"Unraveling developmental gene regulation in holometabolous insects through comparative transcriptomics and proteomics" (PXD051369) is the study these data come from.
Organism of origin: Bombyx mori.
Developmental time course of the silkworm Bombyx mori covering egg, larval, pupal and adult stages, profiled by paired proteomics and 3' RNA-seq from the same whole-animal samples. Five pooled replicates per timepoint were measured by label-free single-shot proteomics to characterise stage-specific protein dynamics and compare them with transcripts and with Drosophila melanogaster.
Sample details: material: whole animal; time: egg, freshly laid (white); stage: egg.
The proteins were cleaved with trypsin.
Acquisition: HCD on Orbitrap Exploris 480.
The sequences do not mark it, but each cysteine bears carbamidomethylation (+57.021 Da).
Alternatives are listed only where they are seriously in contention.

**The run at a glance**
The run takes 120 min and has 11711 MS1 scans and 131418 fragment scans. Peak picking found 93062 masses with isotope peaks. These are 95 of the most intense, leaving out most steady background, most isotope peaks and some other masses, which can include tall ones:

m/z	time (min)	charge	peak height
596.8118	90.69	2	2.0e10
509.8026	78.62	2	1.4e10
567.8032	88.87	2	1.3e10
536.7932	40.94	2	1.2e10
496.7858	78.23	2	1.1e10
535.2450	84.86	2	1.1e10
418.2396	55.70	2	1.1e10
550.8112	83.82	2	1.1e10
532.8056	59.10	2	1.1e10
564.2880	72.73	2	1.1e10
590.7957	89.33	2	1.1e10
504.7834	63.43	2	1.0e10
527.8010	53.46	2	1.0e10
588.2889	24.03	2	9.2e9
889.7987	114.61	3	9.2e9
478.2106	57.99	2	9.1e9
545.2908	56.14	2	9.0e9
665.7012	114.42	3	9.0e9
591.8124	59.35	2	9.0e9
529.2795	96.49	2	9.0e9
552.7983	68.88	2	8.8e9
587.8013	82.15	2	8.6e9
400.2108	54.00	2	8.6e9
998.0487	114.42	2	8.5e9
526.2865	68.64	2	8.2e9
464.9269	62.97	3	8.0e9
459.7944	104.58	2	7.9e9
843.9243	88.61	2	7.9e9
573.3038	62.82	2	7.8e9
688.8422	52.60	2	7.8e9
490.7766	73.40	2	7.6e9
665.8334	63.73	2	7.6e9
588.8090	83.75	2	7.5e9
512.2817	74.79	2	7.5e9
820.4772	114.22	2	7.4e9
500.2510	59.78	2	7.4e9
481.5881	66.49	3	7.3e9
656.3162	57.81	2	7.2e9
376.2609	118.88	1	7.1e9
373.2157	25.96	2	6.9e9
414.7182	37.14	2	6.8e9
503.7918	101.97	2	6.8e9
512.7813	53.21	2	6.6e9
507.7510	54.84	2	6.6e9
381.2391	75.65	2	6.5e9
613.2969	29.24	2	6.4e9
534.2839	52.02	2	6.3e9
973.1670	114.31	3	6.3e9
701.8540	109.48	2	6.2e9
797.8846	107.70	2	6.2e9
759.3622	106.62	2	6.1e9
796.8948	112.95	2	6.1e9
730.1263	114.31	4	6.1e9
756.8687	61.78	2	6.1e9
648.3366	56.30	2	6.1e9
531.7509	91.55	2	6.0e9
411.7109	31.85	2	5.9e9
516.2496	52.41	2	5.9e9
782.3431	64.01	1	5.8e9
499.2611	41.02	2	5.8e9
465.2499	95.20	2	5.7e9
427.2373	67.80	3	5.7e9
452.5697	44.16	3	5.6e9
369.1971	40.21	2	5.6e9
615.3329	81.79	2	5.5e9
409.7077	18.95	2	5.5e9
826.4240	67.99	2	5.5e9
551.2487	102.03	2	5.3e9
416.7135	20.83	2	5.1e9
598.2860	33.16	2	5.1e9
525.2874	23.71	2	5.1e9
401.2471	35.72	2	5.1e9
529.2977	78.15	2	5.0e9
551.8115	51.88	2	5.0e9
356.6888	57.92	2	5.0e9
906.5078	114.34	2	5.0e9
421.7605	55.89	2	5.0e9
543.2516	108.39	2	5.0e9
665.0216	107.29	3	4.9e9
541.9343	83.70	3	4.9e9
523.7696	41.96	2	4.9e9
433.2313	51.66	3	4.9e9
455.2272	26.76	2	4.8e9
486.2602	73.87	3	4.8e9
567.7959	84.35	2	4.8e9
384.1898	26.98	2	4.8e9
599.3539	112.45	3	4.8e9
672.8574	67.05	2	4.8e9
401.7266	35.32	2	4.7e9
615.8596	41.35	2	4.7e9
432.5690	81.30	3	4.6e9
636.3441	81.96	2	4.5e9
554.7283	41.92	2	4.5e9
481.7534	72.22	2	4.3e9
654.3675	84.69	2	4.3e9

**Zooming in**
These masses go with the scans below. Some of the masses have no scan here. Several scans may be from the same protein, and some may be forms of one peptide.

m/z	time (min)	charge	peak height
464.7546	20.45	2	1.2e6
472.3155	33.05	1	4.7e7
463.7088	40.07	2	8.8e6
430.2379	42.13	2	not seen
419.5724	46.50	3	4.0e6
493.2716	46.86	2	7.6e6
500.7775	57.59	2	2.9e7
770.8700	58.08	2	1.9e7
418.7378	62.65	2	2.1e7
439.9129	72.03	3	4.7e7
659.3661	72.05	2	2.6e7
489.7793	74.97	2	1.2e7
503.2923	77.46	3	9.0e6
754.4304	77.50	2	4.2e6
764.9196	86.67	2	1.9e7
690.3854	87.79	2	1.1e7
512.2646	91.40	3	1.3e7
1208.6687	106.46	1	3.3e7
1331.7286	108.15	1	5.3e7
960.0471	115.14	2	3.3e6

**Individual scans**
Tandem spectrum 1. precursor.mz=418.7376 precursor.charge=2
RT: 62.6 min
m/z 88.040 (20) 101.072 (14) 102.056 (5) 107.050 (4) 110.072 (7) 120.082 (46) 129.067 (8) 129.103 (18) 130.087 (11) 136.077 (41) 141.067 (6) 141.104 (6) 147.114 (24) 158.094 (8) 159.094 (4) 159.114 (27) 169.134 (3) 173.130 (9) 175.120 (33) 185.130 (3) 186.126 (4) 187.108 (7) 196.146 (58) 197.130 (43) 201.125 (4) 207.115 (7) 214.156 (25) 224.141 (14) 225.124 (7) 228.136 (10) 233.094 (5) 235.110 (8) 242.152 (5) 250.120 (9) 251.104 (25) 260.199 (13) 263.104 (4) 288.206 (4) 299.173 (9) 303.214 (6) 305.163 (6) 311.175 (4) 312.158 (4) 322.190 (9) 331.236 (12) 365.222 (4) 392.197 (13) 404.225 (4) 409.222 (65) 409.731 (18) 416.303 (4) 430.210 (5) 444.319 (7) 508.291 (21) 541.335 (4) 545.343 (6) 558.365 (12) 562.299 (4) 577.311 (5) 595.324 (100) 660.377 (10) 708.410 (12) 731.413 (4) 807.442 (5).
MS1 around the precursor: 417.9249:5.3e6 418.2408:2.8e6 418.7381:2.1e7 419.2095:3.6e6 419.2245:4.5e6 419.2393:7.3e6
Putative IDs:
1) QLSVSFR: secure
Explained peaks:
| m/z | ion |
|---|---|
| 101.072 | a1 |
| 120.082 | imm(F) |
| 158.094 | y1-NH3 |
| 159.114 | int. SV-CO |
| 173.130 | int. LS-CO |
| 175.120 | y1 |
| 187.108 | int. SV |
| 201.125 | int. LS |
| 207.115 | int. SF-CO |
| 214.156 | a2 |
| 224.141 | b2-H2O |
| 225.124 | b2-NH3 |
| 235.110 | int. SF |
| 242.152 | b2 |
| 305.163 | y2-NH3 |
| 311.175 | b3-H2O |
| 312.158 | b3-NH3 |
| 322.190 | y2 |
| 392.197 | y3-NH3 |
| 409.222 | y3 |
| 409.731 | prec-H2O 2+ |
| 508.291 | y4 |
| 577.311 | y5-H2O |
| 595.324 | y5 |
| 708.410 | y6 |

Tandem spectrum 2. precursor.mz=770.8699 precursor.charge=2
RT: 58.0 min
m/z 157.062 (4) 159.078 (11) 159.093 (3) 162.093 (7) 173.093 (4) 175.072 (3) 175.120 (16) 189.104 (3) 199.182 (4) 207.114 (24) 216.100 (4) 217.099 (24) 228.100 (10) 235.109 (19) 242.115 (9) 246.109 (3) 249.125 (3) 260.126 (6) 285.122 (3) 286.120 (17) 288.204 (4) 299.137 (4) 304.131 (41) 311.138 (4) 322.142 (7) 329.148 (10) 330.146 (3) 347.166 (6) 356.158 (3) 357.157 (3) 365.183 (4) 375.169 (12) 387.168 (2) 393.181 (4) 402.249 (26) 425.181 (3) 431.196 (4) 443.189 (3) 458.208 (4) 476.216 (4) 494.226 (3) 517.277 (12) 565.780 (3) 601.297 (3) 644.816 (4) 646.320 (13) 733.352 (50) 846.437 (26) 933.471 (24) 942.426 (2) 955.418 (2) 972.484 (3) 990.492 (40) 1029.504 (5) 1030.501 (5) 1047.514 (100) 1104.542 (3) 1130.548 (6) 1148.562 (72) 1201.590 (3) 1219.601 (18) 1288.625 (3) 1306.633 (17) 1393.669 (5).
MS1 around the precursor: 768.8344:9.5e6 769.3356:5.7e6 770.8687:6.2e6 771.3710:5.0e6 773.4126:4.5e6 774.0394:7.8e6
Putative IDs:
1) FSSATGGSLSEDNLR: secure
Explained peaks:
| m/z | ion |
|---|---|
| 157.062 | int. SS-H2O |
| 159.078 | int. SA |
| 173.093 | int. AT |
| 175.072 | int. SS |
| 175.120 | y1 |
| 207.114 | a2 |
| 216.100 | int. TGG |
| 217.099 | b2-H2O |
| 228.100 | int. SSA-H2O |
| 235.109 | b2 |
| 242.115 | int. SAT-H2O |
| 246.109 | int. SSA |
| 260.126 | int. SAT |
| 288.204 | y2 |
| 304.131 | b3-H2O |
| 322.142 | b3 |
| 365.183 | a4 |
| 375.169 | b4-H2O |
| 393.181 | b4 |
| 402.249 | y3 |
| 476.216 | b5-H2O |
| 494.226 | b5 |
| 517.277 | y4 |
| 565.780 | y11-H2O 2+ |
| 601.297 | y12-H2O 2+ |
| 644.816 | y13-H2O 2+ |
| 646.320 | y5 |
| 733.352 | y6 |
| 846.437 | y7 |
| 933.471 | y8 |
| 972.484 | y9-H2O |
| 990.492 | y9 |
| 1029.504 | y10-H2O |
| 1030.501 | y10-H2O isotope |
| 1047.514 | y10 |
| 1130.548 | y11-H2O |
| 1148.562 | y11 |
| 1201.590 | y12-H2O |
| 1219.601 | y12 |
| 1288.625 | y13-H2O |
| 1306.633 | y13 |
| 1393.669 | y14 |

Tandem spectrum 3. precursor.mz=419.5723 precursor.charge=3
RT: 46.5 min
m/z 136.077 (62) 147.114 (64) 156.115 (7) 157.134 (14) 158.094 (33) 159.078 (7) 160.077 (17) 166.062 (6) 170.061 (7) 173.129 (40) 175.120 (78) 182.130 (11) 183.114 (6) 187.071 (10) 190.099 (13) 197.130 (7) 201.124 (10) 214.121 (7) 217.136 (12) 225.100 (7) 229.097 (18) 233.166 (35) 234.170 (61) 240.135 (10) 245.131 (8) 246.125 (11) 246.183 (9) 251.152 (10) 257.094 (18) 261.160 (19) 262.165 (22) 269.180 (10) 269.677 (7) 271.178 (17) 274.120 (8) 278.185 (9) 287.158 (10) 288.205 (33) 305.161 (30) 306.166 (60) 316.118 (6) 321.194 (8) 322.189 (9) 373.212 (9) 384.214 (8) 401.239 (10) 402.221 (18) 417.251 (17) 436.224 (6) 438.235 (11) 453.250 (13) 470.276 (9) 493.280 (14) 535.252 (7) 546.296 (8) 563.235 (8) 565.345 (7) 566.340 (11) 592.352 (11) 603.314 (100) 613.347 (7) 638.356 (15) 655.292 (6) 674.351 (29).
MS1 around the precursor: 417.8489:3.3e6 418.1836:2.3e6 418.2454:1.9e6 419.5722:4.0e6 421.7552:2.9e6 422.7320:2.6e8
Putative IDs:
1) QKVNIAGEEIR: secure
Explained peaks:
| m/z | ion |
|---|---|
| 158.094 | y1-NH3 |
| 175.120 | y1 |
| 240.135 | b2-NH3 |
| 271.178 | y2-NH3 |
| 288.205 | y2 |
| 316.118 | int. GEE |
| 417.251 | y3 |
| 453.250 | b4-NH3 |
| 470.276 | b4 |
| 546.296 | y4 |
| 565.345 | b5-H2O |
| 603.314 | y5 |
| 674.351 | y6 |

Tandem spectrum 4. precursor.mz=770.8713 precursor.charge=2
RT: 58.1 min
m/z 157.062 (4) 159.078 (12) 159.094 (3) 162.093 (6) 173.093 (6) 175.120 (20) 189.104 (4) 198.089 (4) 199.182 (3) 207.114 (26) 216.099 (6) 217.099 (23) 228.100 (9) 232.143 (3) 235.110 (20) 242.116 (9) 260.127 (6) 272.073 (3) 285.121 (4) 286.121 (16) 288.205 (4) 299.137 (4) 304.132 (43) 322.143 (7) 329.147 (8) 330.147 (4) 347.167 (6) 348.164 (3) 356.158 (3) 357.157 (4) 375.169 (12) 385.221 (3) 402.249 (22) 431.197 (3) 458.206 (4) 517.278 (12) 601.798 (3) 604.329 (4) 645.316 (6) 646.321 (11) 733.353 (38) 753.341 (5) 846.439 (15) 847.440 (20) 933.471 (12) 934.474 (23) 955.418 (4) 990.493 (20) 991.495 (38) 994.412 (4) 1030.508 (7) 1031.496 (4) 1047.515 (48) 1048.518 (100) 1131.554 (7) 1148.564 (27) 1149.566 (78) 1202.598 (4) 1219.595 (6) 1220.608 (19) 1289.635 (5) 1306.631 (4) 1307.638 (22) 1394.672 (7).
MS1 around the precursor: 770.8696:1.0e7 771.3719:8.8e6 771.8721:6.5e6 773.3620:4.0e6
Same precursor as scan 2 and at about the same time. Shared peaks include that scan's y6, y7, y8, y9, y10, y11, y12 and y13.
Putative IDs:
1) FSSATGGSLSEDNLR: secure
Explained peaks:
| m/z | ion |
|---|---|
| 159.078 | int. SA |
| 173.093 | int. AT |
| 175.120 | y1 |
| 198.089 | int. TGG-H2O |
| 207.114 | a2 |
| 216.099 | int. TGG |
| 217.099 | b2-H2O |
| 235.110 | b2 |
| 242.116 | int. SAT-H2O |
| 260.127 | int. SAT |
| 288.205 | y2 |
| 304.132 | b3-H2O |
| 322.143 | b3 |
| 375.169 | b4-H2O |
| 385.221 | y3-NH3 |
| 402.249 | y3 |
| 517.278 | y4 |
| 646.321 | y5 |
| 733.353 | y6 |
| 846.439 | y7 |
| 933.471 | y8 |
| 990.493 | y9 |
| 1047.515 | y10 |
| 1148.564 | y11 |
| 1219.595 | y12 |
| 1306.631 | y13 |

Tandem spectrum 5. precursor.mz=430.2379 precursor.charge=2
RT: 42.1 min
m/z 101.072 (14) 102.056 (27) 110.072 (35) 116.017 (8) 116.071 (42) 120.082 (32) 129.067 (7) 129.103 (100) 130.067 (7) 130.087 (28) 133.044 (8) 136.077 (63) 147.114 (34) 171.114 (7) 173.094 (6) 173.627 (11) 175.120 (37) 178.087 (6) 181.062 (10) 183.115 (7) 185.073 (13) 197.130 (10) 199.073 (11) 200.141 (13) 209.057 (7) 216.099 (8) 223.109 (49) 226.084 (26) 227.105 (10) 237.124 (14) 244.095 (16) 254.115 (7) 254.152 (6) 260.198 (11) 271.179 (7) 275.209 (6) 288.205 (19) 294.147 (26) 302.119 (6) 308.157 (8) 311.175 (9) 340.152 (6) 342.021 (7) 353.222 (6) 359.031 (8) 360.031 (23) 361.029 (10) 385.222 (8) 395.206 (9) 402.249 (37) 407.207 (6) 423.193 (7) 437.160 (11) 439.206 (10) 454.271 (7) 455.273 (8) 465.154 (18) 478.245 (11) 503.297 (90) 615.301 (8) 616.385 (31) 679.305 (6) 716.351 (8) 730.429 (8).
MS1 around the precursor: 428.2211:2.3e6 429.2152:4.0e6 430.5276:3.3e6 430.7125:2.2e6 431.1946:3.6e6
Putative IDs:
1) ENITNLR: probable
Explained peaks:
| m/z | ion |
|---|---|
| 102.056 | a1 |
| 175.120 | y1 |
| 216.099 | a2 |
| 226.084 | b2-H2O |
| 244.095 | b2 |
| 271.179 | y2-NH3 |
| 288.205 | y2 |
| 340.152 | b3-NH3 |
| 385.222 | y3-NH3 |
| 402.249 | y3 |
| 503.297 | y4 |
| 616.385 | y5 |
| 730.429 | y6 |

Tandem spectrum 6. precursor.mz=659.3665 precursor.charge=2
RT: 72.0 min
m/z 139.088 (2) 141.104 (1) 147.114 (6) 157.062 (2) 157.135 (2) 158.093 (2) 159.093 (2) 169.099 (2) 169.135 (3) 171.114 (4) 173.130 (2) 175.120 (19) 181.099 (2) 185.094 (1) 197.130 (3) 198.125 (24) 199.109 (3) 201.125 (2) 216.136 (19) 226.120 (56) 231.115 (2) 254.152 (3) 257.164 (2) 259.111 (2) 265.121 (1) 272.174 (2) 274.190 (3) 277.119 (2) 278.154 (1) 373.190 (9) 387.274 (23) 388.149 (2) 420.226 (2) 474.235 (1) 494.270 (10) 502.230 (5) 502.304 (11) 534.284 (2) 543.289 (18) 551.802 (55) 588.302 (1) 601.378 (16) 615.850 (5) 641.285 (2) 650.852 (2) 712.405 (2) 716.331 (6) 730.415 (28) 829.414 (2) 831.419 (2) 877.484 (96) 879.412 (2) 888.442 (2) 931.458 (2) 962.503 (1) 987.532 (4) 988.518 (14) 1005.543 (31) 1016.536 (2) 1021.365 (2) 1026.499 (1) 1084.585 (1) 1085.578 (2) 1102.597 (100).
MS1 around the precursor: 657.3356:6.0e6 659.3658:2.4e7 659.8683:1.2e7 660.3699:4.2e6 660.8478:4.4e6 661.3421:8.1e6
Putative IDs:
1) SKPQFEVDLVR: secure
Explained peaks:
| m/z | ion |
|---|---|
| 158.093 | y1-NH3 |
| 175.120 | y1 |
| 198.125 | b2-H2O |
| 199.109 | b2-NH3 |
| 216.136 | b2 |
| 226.120 | int. PQ |
| 257.164 | y2-NH3 |
| 259.111 | int. FE-H2O |
| 274.190 | y2 |
| 277.119 | int. FE |
| 373.190 | int. PQF |
| 387.274 | y3 |
| 494.270 | y8-H2O 2+ |
| 502.230 | int. PQFE |
| 502.304 | y4 |
| 543.289 | y9-NH3 2+ |
| 551.802 | y9 2+ |
| 615.850 | y10 2+ |
| 650.852 | prec-NH3 2+ |
| 712.405 | y6-H2O |
| 716.331 | int. PQFEVD |
| 730.415 | y6 |
| 877.484 | y7 |
| 931.458 | b8 |
| 987.532 | y8-H2O |
| 988.518 | y8-NH3 |
| 1005.543 | y8 |
| 1084.585 | y9-H2O |
| 1085.578 | y9-NH3 |
| 1102.597 | y9 |

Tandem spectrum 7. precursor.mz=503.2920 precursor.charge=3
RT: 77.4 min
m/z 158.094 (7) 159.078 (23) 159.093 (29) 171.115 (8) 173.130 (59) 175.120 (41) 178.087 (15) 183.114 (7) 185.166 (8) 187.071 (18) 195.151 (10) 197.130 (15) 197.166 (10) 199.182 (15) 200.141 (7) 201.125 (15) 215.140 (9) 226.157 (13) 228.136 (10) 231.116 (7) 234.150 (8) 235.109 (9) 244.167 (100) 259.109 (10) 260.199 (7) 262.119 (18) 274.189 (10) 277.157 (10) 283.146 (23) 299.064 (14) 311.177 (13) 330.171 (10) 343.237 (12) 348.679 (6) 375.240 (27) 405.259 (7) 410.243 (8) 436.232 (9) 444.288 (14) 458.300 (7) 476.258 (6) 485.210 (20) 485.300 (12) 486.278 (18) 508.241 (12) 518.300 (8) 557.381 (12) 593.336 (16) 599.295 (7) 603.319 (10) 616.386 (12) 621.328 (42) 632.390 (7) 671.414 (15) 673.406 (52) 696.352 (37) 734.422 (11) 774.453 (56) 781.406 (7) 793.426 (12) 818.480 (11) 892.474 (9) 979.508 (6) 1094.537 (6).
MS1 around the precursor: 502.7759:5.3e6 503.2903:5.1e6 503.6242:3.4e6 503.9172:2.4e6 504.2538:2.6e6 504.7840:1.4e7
Putative IDs:
1) KYSELITGLQTVR: secure
Explained peaks:
| m/z | ion |
|---|---|
| 158.094 | y1-NH3 |
| 175.120 | y1 |
| 274.189 | y2 |
| 330.171 | int. SEL |
| 375.240 | y3 |
| 486.278 | y4-NH3 |
| 508.241 | b4 |
| 593.336 | a5 |
| 603.319 | b5-H2O |
| 616.386 | y5 |
| 621.328 | b5 |
| 673.406 | y6 |
| 734.422 | b6 |
| 774.453 | y7 |
| 892.474 | b8 |

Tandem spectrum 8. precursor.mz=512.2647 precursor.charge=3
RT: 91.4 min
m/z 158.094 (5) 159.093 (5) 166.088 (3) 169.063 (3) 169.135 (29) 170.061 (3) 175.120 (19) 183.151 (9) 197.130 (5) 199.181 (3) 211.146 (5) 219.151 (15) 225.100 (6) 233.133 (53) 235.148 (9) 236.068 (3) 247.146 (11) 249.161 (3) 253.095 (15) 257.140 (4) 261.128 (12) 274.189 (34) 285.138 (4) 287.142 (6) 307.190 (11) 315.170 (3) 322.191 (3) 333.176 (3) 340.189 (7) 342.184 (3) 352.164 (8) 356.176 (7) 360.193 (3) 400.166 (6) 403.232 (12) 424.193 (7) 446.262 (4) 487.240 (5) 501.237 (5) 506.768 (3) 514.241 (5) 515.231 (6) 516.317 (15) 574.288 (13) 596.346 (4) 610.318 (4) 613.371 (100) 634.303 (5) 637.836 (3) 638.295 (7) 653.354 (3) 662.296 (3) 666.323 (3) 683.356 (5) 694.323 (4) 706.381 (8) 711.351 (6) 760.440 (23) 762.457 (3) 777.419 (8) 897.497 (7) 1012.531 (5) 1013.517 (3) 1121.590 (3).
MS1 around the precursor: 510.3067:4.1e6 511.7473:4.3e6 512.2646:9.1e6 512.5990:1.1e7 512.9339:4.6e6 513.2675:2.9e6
Putative IDs:
1) M[+15.9949]IYVDHFPIEVR: secure
Explained peaks:
| m/z | ion |
|---|---|
| 158.094 | y1-NH3 |
| 175.120 | y1 |
| 183.151 | int. PI-CO |
| 197.130 | b2-CH4SO |
| 211.146 | int. PI |
| 225.100 | int. DH-CO |
| 233.133 | a2 |
| 253.095 | int. DH |
| 257.140 | int. HF-CO |
| 261.128 | b2 |
| 274.189 | y2 |
| 285.138 | int. HF |
| 307.190 | y5 2+ |
| 340.189 | int. PIE |
| 352.164 | int. VDH |
| 360.193 | b3-CH4SO |
| 400.166 | int. DHF |
| 403.232 | y3 |
| 424.193 | b3 |
| 501.237 | b8-H2O 2+ |
| 506.768 | y8 2+ |
| 515.231 | int. YVDH |
| 516.317 | y4 |
| 574.288 | b5-CH4SO |
| 596.346 | y5-NH3 |
| 613.371 | y5 |
| 637.836 | y10 2+ |
| 638.295 | b5 |
| 711.351 | b6-CH4SO |
| 760.440 | y6 |
| 897.497 | y7 |
| 1012.531 | y8 |

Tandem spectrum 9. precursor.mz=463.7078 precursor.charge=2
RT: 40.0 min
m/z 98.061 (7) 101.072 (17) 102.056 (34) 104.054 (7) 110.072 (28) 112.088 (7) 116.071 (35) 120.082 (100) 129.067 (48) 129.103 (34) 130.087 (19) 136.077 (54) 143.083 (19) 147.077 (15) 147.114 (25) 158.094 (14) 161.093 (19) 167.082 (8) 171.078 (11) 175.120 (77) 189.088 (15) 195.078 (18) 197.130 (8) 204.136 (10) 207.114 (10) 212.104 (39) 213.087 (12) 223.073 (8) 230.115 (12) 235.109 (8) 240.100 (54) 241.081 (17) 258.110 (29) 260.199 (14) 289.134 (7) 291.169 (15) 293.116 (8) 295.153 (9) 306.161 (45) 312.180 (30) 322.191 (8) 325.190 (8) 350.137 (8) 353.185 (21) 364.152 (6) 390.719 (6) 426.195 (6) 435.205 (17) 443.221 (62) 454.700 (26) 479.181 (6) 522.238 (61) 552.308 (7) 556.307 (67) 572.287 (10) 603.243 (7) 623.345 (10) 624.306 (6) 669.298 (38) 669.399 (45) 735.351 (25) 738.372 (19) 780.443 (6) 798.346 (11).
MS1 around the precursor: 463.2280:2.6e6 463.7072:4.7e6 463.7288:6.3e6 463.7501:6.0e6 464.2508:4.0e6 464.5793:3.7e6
Putative IDs:
1) QEFSEMR: secure
Explained peaks:
| m/z | ion |
|---|---|
| 101.072 | a1 |
| 102.056 | imm(E) |
| 104.054 | imm(M) |
| 112.088 | imm(R-NH3) |
| 120.082 | imm(F) |
| 158.094 | y1-NH3 |
| 175.120 | y1 |
| 230.115 | a2 |
| 240.100 | b2-H2O |
| 241.081 | b2-NH3 |
| 258.110 | b2 |
| 289.134 | y2-NH3 |
| 306.161 | y2 |
| 364.152 | int. EFS |
| 435.205 | y3 |
| 454.700 | prec-H2O 2+ |
| 522.238 | y4 |
| 603.243 | b5-H2O |
| 798.346 | y6 |

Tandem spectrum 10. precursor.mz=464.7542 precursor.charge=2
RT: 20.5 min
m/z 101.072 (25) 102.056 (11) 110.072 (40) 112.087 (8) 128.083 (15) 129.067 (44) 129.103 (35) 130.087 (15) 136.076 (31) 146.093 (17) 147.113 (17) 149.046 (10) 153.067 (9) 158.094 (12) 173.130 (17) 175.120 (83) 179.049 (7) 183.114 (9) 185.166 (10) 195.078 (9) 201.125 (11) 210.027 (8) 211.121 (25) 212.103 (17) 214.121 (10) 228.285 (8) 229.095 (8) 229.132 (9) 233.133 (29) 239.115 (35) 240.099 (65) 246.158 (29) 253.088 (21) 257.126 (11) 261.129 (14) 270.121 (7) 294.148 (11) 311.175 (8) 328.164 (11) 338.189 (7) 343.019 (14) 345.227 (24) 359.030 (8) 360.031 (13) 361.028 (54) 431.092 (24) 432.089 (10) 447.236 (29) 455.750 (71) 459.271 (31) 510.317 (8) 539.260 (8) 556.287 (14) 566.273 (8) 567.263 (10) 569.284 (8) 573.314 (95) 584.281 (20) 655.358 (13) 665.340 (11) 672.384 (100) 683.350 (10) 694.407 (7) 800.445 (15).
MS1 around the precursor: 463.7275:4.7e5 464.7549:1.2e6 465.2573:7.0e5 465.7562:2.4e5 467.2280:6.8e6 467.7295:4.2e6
Putative IDs:
1) QQVNNVAR: secure
Explained peaks:
| m/z | ion |
|---|---|
| 101.072 | a1 |
| 112.087 | imm(R-NH3) |
| 158.094 | y1-NH3 |
| 175.120 | y1 |
| 214.121 | int. VN |
| 229.095 | int. NN |
| 229.132 | a2 |
| 239.115 | b2-H2O |
| 240.099 | b2-NH3 |
| 246.158 | y2 |
| 257.126 | b2 |
| 328.164 | int. VNN |
| 338.189 | b3-H2O |
| 345.227 | y3 |
| 455.750 | prec-H2O 2+ |
| 459.271 | y4 |
| 556.287 | y5-NH3 |
| 566.273 | b5-H2O |
| 573.314 | y5 |
| 584.281 | b5 |
| 655.358 | y6-NH3 |
| 665.340 | b6-H2O |
| 672.384 | y6 |
| 683.350 | b6 |
| 800.445 | y7 |

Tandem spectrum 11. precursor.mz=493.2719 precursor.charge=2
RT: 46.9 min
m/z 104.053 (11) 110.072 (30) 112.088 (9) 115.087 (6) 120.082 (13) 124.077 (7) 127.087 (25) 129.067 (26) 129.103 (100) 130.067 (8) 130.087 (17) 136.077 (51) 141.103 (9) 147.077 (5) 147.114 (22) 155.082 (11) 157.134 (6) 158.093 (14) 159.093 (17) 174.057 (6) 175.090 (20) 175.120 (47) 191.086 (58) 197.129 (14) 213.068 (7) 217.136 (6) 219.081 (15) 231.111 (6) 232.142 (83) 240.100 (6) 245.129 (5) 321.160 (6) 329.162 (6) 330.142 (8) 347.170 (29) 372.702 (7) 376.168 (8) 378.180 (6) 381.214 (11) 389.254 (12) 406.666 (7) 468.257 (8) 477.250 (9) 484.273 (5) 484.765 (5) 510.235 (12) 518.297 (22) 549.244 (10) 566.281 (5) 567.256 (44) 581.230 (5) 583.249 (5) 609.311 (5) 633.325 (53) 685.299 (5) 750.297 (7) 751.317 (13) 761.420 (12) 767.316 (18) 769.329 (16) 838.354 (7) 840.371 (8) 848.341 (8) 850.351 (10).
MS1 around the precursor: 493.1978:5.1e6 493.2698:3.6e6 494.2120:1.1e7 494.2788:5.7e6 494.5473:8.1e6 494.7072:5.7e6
Putative IDs:
1) [-17.0265]-QLKDETIR: secure
Explained peaks:
| m/z | ion |
|---|---|
| 112.088 | imm(R-NH3) |
| 158.093 | y1-NH3 |
| 175.120 | y1 |
| 197.129 | a2 |
| 372.702 | y6-NH3 2+ |
| 381.214 | y6 2+ |
| 389.254 | y3 |
| 518.297 | y4 |
| 633.325 | y5 |
| 761.420 | y6 |

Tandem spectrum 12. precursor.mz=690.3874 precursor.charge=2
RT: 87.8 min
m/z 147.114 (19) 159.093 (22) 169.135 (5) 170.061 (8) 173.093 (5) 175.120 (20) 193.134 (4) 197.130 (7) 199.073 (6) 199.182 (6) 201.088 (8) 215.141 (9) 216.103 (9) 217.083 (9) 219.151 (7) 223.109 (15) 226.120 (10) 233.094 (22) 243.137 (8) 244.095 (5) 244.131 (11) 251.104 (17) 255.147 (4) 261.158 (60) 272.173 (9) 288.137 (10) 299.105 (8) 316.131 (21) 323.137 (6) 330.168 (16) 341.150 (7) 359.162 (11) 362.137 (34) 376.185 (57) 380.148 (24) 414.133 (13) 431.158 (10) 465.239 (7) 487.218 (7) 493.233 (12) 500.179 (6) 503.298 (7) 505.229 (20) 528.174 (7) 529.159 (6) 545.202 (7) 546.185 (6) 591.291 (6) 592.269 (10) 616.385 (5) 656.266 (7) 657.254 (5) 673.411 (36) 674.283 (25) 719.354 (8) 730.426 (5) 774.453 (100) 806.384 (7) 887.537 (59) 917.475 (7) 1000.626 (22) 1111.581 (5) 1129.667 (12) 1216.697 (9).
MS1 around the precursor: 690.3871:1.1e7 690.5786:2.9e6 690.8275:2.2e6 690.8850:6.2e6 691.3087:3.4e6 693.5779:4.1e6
Against scan 7, the neutral mass is about 128.09 Da lighter. The peaks in common include that scan's y1, y5 and y7. Shifted by that mass: scan 7's b4 to 380.148 (b3 here), b5 to 493.233 (b4 here).
Putative IDs:
1) YSELITGLQTVR: secure
Explained peaks:
| m/z | ion |
|---|---|
| 175.120 | y1 |
| 197.130 | int. IT-H2O |
| 199.073 | int. SE-H2O |
| 215.141 | int. IT |
| 217.083 | int. SE |
| 223.109 | a2 |
| 233.094 | b2-H2O |
| 243.137 | int. EL |
| 251.104 | b2 |
| 330.168 | int. SEL |
| 362.137 | b3-H2O |
| 380.148 | b3 |
| 465.239 | a4 |
| 493.233 | b4 |
| 503.298 | y4 |
| 616.385 | y5 |
| 774.453 | y7 |
| 887.537 | y8 |
| 1000.626 | y9 |
| 1129.667 | y10 |
| 1216.697 | y11 |

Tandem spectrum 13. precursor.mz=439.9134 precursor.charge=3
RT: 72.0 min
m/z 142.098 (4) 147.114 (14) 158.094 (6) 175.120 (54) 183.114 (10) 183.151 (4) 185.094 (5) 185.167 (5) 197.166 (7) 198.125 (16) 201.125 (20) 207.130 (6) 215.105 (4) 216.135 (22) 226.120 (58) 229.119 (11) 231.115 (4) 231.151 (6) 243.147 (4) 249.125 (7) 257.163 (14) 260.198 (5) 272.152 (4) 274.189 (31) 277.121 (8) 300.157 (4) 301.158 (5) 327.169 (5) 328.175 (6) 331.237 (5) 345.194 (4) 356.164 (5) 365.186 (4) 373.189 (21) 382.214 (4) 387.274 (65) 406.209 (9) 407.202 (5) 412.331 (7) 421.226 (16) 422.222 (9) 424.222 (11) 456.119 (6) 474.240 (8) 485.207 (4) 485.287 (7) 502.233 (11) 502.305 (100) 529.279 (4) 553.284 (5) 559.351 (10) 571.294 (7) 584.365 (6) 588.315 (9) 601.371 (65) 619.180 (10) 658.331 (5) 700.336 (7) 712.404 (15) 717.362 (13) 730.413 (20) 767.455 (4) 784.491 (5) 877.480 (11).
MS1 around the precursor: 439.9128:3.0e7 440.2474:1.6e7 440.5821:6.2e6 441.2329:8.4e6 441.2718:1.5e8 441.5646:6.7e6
The same neutral mass as scan 6, at another charge and at about the same time. The peaks in common include that scan's b2, y1, y2, y3, y4, y6 and y7.
Putative IDs:
1) SKPQFEVDLVR: secure
Explained peaks:
| m/z | ion |
|---|---|
| 158.094 | y1-NH3 |
| 175.120 | y1 |
| 198.125 | b2-H2O |
| 201.125 | int. EV-CO |
| 215.105 | int. VD |
| 216.135 | b2 |
| 226.120 | int. PQ |
| 229.119 | int. EV |
| 249.125 | int. FE-CO |
| 257.163 | y2-NH3 |
| 274.189 | y2 |
| 277.121 | int. FE |
| 373.189 | int. PQF |
| 387.274 | y3 |
| 424.222 | b4-NH3 |
| 502.233 | int. PQFE |
| 502.305 | y4 |
| 571.294 | b5-NH3 |
| 588.315 | b5 |
| 601.371 | y5 |
| 700.336 | b6-NH3 |
| 712.404 | y6-H2O |
| 717.362 | b6 |
| 730.413 | y6 |
| 877.480 | y7 |

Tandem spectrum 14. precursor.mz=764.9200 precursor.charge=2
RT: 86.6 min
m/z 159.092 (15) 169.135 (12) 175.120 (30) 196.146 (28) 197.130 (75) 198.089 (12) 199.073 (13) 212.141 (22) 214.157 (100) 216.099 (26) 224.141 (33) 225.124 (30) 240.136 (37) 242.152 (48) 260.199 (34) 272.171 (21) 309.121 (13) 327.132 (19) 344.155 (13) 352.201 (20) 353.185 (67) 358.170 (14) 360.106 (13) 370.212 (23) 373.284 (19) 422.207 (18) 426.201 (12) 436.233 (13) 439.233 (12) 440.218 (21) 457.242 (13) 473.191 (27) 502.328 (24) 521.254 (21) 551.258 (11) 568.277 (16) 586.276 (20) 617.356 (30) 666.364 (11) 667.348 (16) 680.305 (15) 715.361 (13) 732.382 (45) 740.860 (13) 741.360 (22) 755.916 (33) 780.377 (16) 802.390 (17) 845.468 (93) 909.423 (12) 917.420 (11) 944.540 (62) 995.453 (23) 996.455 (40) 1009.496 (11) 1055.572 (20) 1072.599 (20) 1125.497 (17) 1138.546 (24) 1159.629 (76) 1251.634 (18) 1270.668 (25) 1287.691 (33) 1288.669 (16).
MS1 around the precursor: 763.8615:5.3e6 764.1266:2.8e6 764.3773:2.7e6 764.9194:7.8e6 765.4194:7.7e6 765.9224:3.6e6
Putative IDs:
1) QLQSQVLDDELIK: secure
Explained peaks:
| m/z | ion |
|---|---|
| 198.089 | int. QS-H2O |
| 214.157 | a2 |
| 216.099 | int. QS |
| 224.141 | b2-H2O |
| 225.124 | b2-NH3 |
| 242.152 | b2 |
| 260.199 | y2 |
| 352.201 | b3-H2O |
| 353.185 | b3-NH3 |
| 360.106 | int. DDE |
| 370.212 | b3 |
| 373.284 | y3 |
| 439.233 | b4-H2O |
| 440.218 | b4-NH3 |
| 457.242 | b4 |
| 473.191 | int. LDDE |
| 502.328 | y4 |
| 568.277 | b5-NH3 |
| 617.356 | y5 |
| 666.364 | b6-H2O |
| 667.348 | b6-NH3 |
| 715.361 | y6-NH3 |
| 732.382 | y6 |
| 755.916 | prec-H2O 2+ |
| 845.468 | y7 |
| 944.540 | y8 |
| 1009.496 | b9-H2O |
| 1055.572 | y9-NH3 |
| 1072.599 | y9 |
| 1138.546 | b10-H2O |
| 1159.629 | y10 |
| 1251.634 | b11-H2O |
| 1270.668 | y11-NH3 |
| 1287.691 | y11 |

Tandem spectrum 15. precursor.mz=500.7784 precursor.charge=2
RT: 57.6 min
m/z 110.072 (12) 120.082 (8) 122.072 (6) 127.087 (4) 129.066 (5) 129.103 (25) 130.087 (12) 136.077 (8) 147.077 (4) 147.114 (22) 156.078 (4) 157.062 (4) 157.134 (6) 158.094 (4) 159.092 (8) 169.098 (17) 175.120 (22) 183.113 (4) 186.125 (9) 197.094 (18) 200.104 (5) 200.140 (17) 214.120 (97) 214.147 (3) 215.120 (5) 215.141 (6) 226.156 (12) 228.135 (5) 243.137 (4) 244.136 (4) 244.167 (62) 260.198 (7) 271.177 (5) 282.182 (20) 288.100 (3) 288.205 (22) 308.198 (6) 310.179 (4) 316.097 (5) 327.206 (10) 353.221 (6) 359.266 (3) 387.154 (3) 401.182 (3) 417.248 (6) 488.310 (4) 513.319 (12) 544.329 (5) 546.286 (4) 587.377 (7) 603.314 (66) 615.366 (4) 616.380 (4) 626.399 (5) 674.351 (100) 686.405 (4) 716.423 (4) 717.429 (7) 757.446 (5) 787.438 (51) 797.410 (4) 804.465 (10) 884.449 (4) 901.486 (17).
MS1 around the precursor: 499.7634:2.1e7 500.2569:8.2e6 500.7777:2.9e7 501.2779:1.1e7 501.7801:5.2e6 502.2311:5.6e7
Against scan 3, the neutral mass is about 256.15 Da lighter. The peaks in common include scan 3's y1, y2, y3, y5 and y6. Shifted by that mass: that scan's b4 to 214.120 (b2 here).
Putative IDs:
1) VNIAGEEIR: secure
Explained peaks:
| m/z | ion |
|---|---|
| 129.066 | int. AG |
| 158.094 | y1-NH3 |
| 175.120 | y1 |
| 186.125 | a2 |
| 197.094 | b2-NH3 |
| 200.140 | int. NI-CO |
| 214.120 | b2 |
| 215.141 | int. EI-CO |
| 228.135 | int. NI |
| 243.137 | int. EI |
| 271.177 | y2-NH3 |
| 288.205 | y2 |
| 310.179 | b3-NH3 |
| 327.206 | b3 |
| 387.154 | int. AGEE |
| 417.248 | y3 |
| 603.314 | y5 |
| 674.351 | y6 |
| 787.438 | y7 |
| 884.449 | y8-NH3 |
| 901.486 | y8 |

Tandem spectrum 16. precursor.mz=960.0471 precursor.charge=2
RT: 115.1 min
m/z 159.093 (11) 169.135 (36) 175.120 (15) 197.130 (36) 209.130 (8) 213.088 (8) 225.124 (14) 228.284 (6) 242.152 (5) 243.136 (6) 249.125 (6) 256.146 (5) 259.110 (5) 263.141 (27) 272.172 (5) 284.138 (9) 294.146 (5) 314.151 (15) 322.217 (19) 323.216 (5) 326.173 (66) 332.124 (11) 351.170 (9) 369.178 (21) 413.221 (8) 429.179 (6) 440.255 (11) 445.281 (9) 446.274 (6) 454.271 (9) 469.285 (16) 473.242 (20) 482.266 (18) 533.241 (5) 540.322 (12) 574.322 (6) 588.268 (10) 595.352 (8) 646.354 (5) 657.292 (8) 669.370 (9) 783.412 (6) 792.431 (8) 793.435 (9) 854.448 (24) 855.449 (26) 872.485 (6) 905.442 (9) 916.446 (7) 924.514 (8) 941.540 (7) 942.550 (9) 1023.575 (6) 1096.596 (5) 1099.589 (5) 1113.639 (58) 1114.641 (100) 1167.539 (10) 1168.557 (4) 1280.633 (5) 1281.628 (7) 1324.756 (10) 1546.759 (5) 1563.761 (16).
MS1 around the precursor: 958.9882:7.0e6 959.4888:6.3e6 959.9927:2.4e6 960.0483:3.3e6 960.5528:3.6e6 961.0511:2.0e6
Putative IDs:
1) [-17.0265]-QVTGLLSTLVTSTFVIEK: probable
Explained peaks:
| m/z | ion |
|---|---|
| 294.146 | b3-H2O |
| 351.170 | b4-H2O |
| 369.178 | b4 |
| 454.271 | a5 |
| 482.266 | b5 |
| 595.352 | b6 |
| 783.412 | b8 |
| 924.514 | y8 |
| 1023.575 | y9 |
| 1324.756 | y12 |

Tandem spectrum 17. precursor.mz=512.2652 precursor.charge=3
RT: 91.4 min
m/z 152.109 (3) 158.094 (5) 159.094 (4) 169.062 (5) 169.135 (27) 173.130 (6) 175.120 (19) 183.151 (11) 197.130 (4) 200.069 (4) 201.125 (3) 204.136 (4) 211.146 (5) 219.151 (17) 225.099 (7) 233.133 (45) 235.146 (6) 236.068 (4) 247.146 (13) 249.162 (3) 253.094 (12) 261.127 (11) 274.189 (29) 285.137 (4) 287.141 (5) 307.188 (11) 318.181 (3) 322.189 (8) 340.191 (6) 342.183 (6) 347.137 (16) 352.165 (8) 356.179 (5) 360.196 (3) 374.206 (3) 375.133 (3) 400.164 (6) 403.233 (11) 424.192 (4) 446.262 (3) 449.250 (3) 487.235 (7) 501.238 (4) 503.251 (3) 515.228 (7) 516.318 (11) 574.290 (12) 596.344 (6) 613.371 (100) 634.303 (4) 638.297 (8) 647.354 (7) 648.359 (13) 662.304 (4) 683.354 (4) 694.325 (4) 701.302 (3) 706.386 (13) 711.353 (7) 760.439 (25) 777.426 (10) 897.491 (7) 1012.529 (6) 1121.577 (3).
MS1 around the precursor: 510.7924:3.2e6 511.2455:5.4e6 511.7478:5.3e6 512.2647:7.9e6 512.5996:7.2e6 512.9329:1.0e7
Same precursor as scan 8 and at about the same time. Recurring here: that scan's y2, y3, y4, y5, y5 2+, y6, y7 and y8.
Putative IDs:
1) M[+15.9949]IYVDHFPIEVR: secure
Explained peaks:
| m/z | ion |
|---|---|
| 158.094 | y1-NH3 |
| 175.120 | y1 |
| 183.151 | int. PI-CO |
| 197.130 | b2-CH4SO |
| 211.146 | int. PI |
| 225.099 | int. DH-CO |
| 233.133 | a2 |
| 253.094 | int. DH |
| 261.127 | b2 |
| 274.189 | y2 |
| 285.137 | int. HF |
| 307.188 | y5 2+ |
| 340.191 | int. PIE |
| 352.165 | int. VDH |
| 360.196 | b3-CH4SO |
| 400.164 | int. DHF |
| 403.233 | y3 |
| 424.192 | b3 |
| 449.250 | y7 2+ |
| 501.238 | b8-H2O 2+ |
| 515.228 | int. YVDH |
| 516.318 | y4 |
| 574.290 | b5-CH4SO |
| 596.344 | y5-NH3 |
| 613.371 | y5 |
| 638.297 | b5 |
| 711.353 | b6-CH4SO |
| 760.439 | y6 |
| 897.491 | y7 |
| 1012.529 | y8 |

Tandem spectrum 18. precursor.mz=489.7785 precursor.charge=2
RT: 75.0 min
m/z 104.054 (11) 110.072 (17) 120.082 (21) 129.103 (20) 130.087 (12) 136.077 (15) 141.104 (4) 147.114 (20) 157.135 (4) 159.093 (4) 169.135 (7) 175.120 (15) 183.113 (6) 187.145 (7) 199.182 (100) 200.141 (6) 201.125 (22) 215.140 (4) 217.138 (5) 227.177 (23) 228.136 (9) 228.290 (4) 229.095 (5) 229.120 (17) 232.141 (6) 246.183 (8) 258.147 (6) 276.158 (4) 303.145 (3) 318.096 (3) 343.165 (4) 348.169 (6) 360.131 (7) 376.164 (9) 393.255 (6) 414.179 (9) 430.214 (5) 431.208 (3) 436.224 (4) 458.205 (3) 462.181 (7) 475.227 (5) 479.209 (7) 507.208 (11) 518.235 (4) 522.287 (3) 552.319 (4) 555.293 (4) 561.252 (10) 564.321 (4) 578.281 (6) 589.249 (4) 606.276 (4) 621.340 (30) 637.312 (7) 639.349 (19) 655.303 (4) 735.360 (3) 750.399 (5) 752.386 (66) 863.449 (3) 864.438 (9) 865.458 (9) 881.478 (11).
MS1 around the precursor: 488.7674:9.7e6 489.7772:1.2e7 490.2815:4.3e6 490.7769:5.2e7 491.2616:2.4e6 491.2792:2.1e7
Putative IDs:
1) LIMGGNFVK: favoured
Explained peaks:
| m/z | ion |
|---|---|
| 104.054 | imm(M) |
| 120.082 | imm(F) |
| 129.103 | y1-H2O |
| 130.087 | y1-NH3 |
| 147.114 | y1 |
| 199.182 | a2 |
| 227.177 | b2 |
| 229.095 | int. GGN |
| 246.183 | y2 |
| 376.164 | int. GGNF |
| 393.255 | y3 |
| 564.321 | y5 |
| 621.340 | y6 |
| 735.360 | y7-NH3 |
| 752.386 | y7 |
| 865.458 | y8 |

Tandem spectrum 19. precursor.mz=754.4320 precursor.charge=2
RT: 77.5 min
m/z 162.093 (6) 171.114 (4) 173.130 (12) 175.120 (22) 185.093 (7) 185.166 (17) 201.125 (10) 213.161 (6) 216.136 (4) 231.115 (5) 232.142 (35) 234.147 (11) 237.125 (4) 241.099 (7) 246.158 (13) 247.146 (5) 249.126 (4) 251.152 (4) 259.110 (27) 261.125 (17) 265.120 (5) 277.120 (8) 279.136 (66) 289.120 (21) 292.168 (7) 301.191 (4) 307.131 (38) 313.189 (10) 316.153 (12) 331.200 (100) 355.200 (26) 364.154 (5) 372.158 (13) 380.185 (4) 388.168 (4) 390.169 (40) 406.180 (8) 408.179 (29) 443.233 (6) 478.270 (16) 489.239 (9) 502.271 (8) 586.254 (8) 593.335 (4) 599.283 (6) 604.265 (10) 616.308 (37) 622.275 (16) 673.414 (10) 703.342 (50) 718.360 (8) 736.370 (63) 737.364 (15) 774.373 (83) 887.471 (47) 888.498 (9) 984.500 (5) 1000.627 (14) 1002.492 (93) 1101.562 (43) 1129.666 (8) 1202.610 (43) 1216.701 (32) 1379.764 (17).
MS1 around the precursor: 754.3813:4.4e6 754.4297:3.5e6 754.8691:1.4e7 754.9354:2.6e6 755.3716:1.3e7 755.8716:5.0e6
Against scan 12, this peptide measures about 128.09 Da heavier. The peaks in common include that scan's y1, y9, y10 and y11.
Putative IDs:
1) KYSELITGLQTVR: probable
Explained peaks:
| m/z | ion |
|---|---|
| 175.120 | y1 |
| 292.168 | b2 |
| 1000.627 | y9 |
| 1129.666 | y10 |
| 1216.701 | y11 |
| 1379.764 | y12 |

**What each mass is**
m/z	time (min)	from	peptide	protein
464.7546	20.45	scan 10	QQVNNVAR	Signal transducer and activator of transcription (A0A8R2QX78)
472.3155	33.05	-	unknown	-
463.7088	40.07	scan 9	QEFSEMR	Mitochondrial matrix protein p33 (Q2F5P6)
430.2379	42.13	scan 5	ENITNLR	Signal transducer and activator of transcription (A0A8R2QX78)
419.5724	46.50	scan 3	QKVNIAGEEIR	Signal transducer and activator of transcription (A0A8R2QX78)
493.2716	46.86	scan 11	[-17.0265]-QLKDETIR	Mitochondrial matrix protein p33 (Q2F5P6)
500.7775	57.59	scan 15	VNIAGEEIR	Signal transducer and activator of transcription (A0A8R2QX78)
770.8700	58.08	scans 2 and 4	FSSATGGSLSEDNLR	Signal transducer and activator of transcription (A0A8R2QX78)
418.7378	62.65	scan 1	QLSVSFR	Signal transducer and activator of transcription (A0A8R2QX78)
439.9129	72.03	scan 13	SKPQFEVDLVR	Mitochondrial matrix protein p33 (Q2F5P6)
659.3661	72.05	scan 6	SKPQFEVDLVR	Mitochondrial matrix protein p33 (Q2F5P6)
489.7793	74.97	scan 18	LIMGGNFVK (uncertain)	-
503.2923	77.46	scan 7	KYSELITGLQTVR	Signal transducer and activator of transcription (A0A8R2QX78)
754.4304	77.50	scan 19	KYSELITGLQTVR	Signal transducer and activator of transcription (A0A8R2QX78)
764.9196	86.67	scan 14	QLQSQVLDDELIK	Signal transducer and activator of transcription (A0A8R2QX78)
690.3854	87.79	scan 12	YSELITGLQTVR	Signal transducer and activator of transcription (A0A8R2QX78)
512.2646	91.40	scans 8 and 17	M[+15.9949]IYVDHFPIEVR	Signal transducer and activator of transcription (A0A8R2QX78)
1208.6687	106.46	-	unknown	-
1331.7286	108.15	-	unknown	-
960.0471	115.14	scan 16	[-17.0265]-QVTGLLSTLVTSTFVIEK	Signal transducer and activator of transcription (A0A8R2QX78)

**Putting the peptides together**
- Scans 1, 2, 3, 4, 5, 7, 8, 10, 12, 14, 15, 16, 17 and 19: 11 peptides of Signal transducer and activator of transcription (100302627, A0A8R2QX78). These scans cover residues 20-31, 131-154, 227-246, 283-290, 314-331, 411-417 and 515-529 of its 770 residues.
- Scans 6, 9, 11 and 13: 3 peptides of Mitochondrial matrix protein p33 (692953, Q2F5P6). These scans cover residues 138-145 and 168-185 of its 287 residues.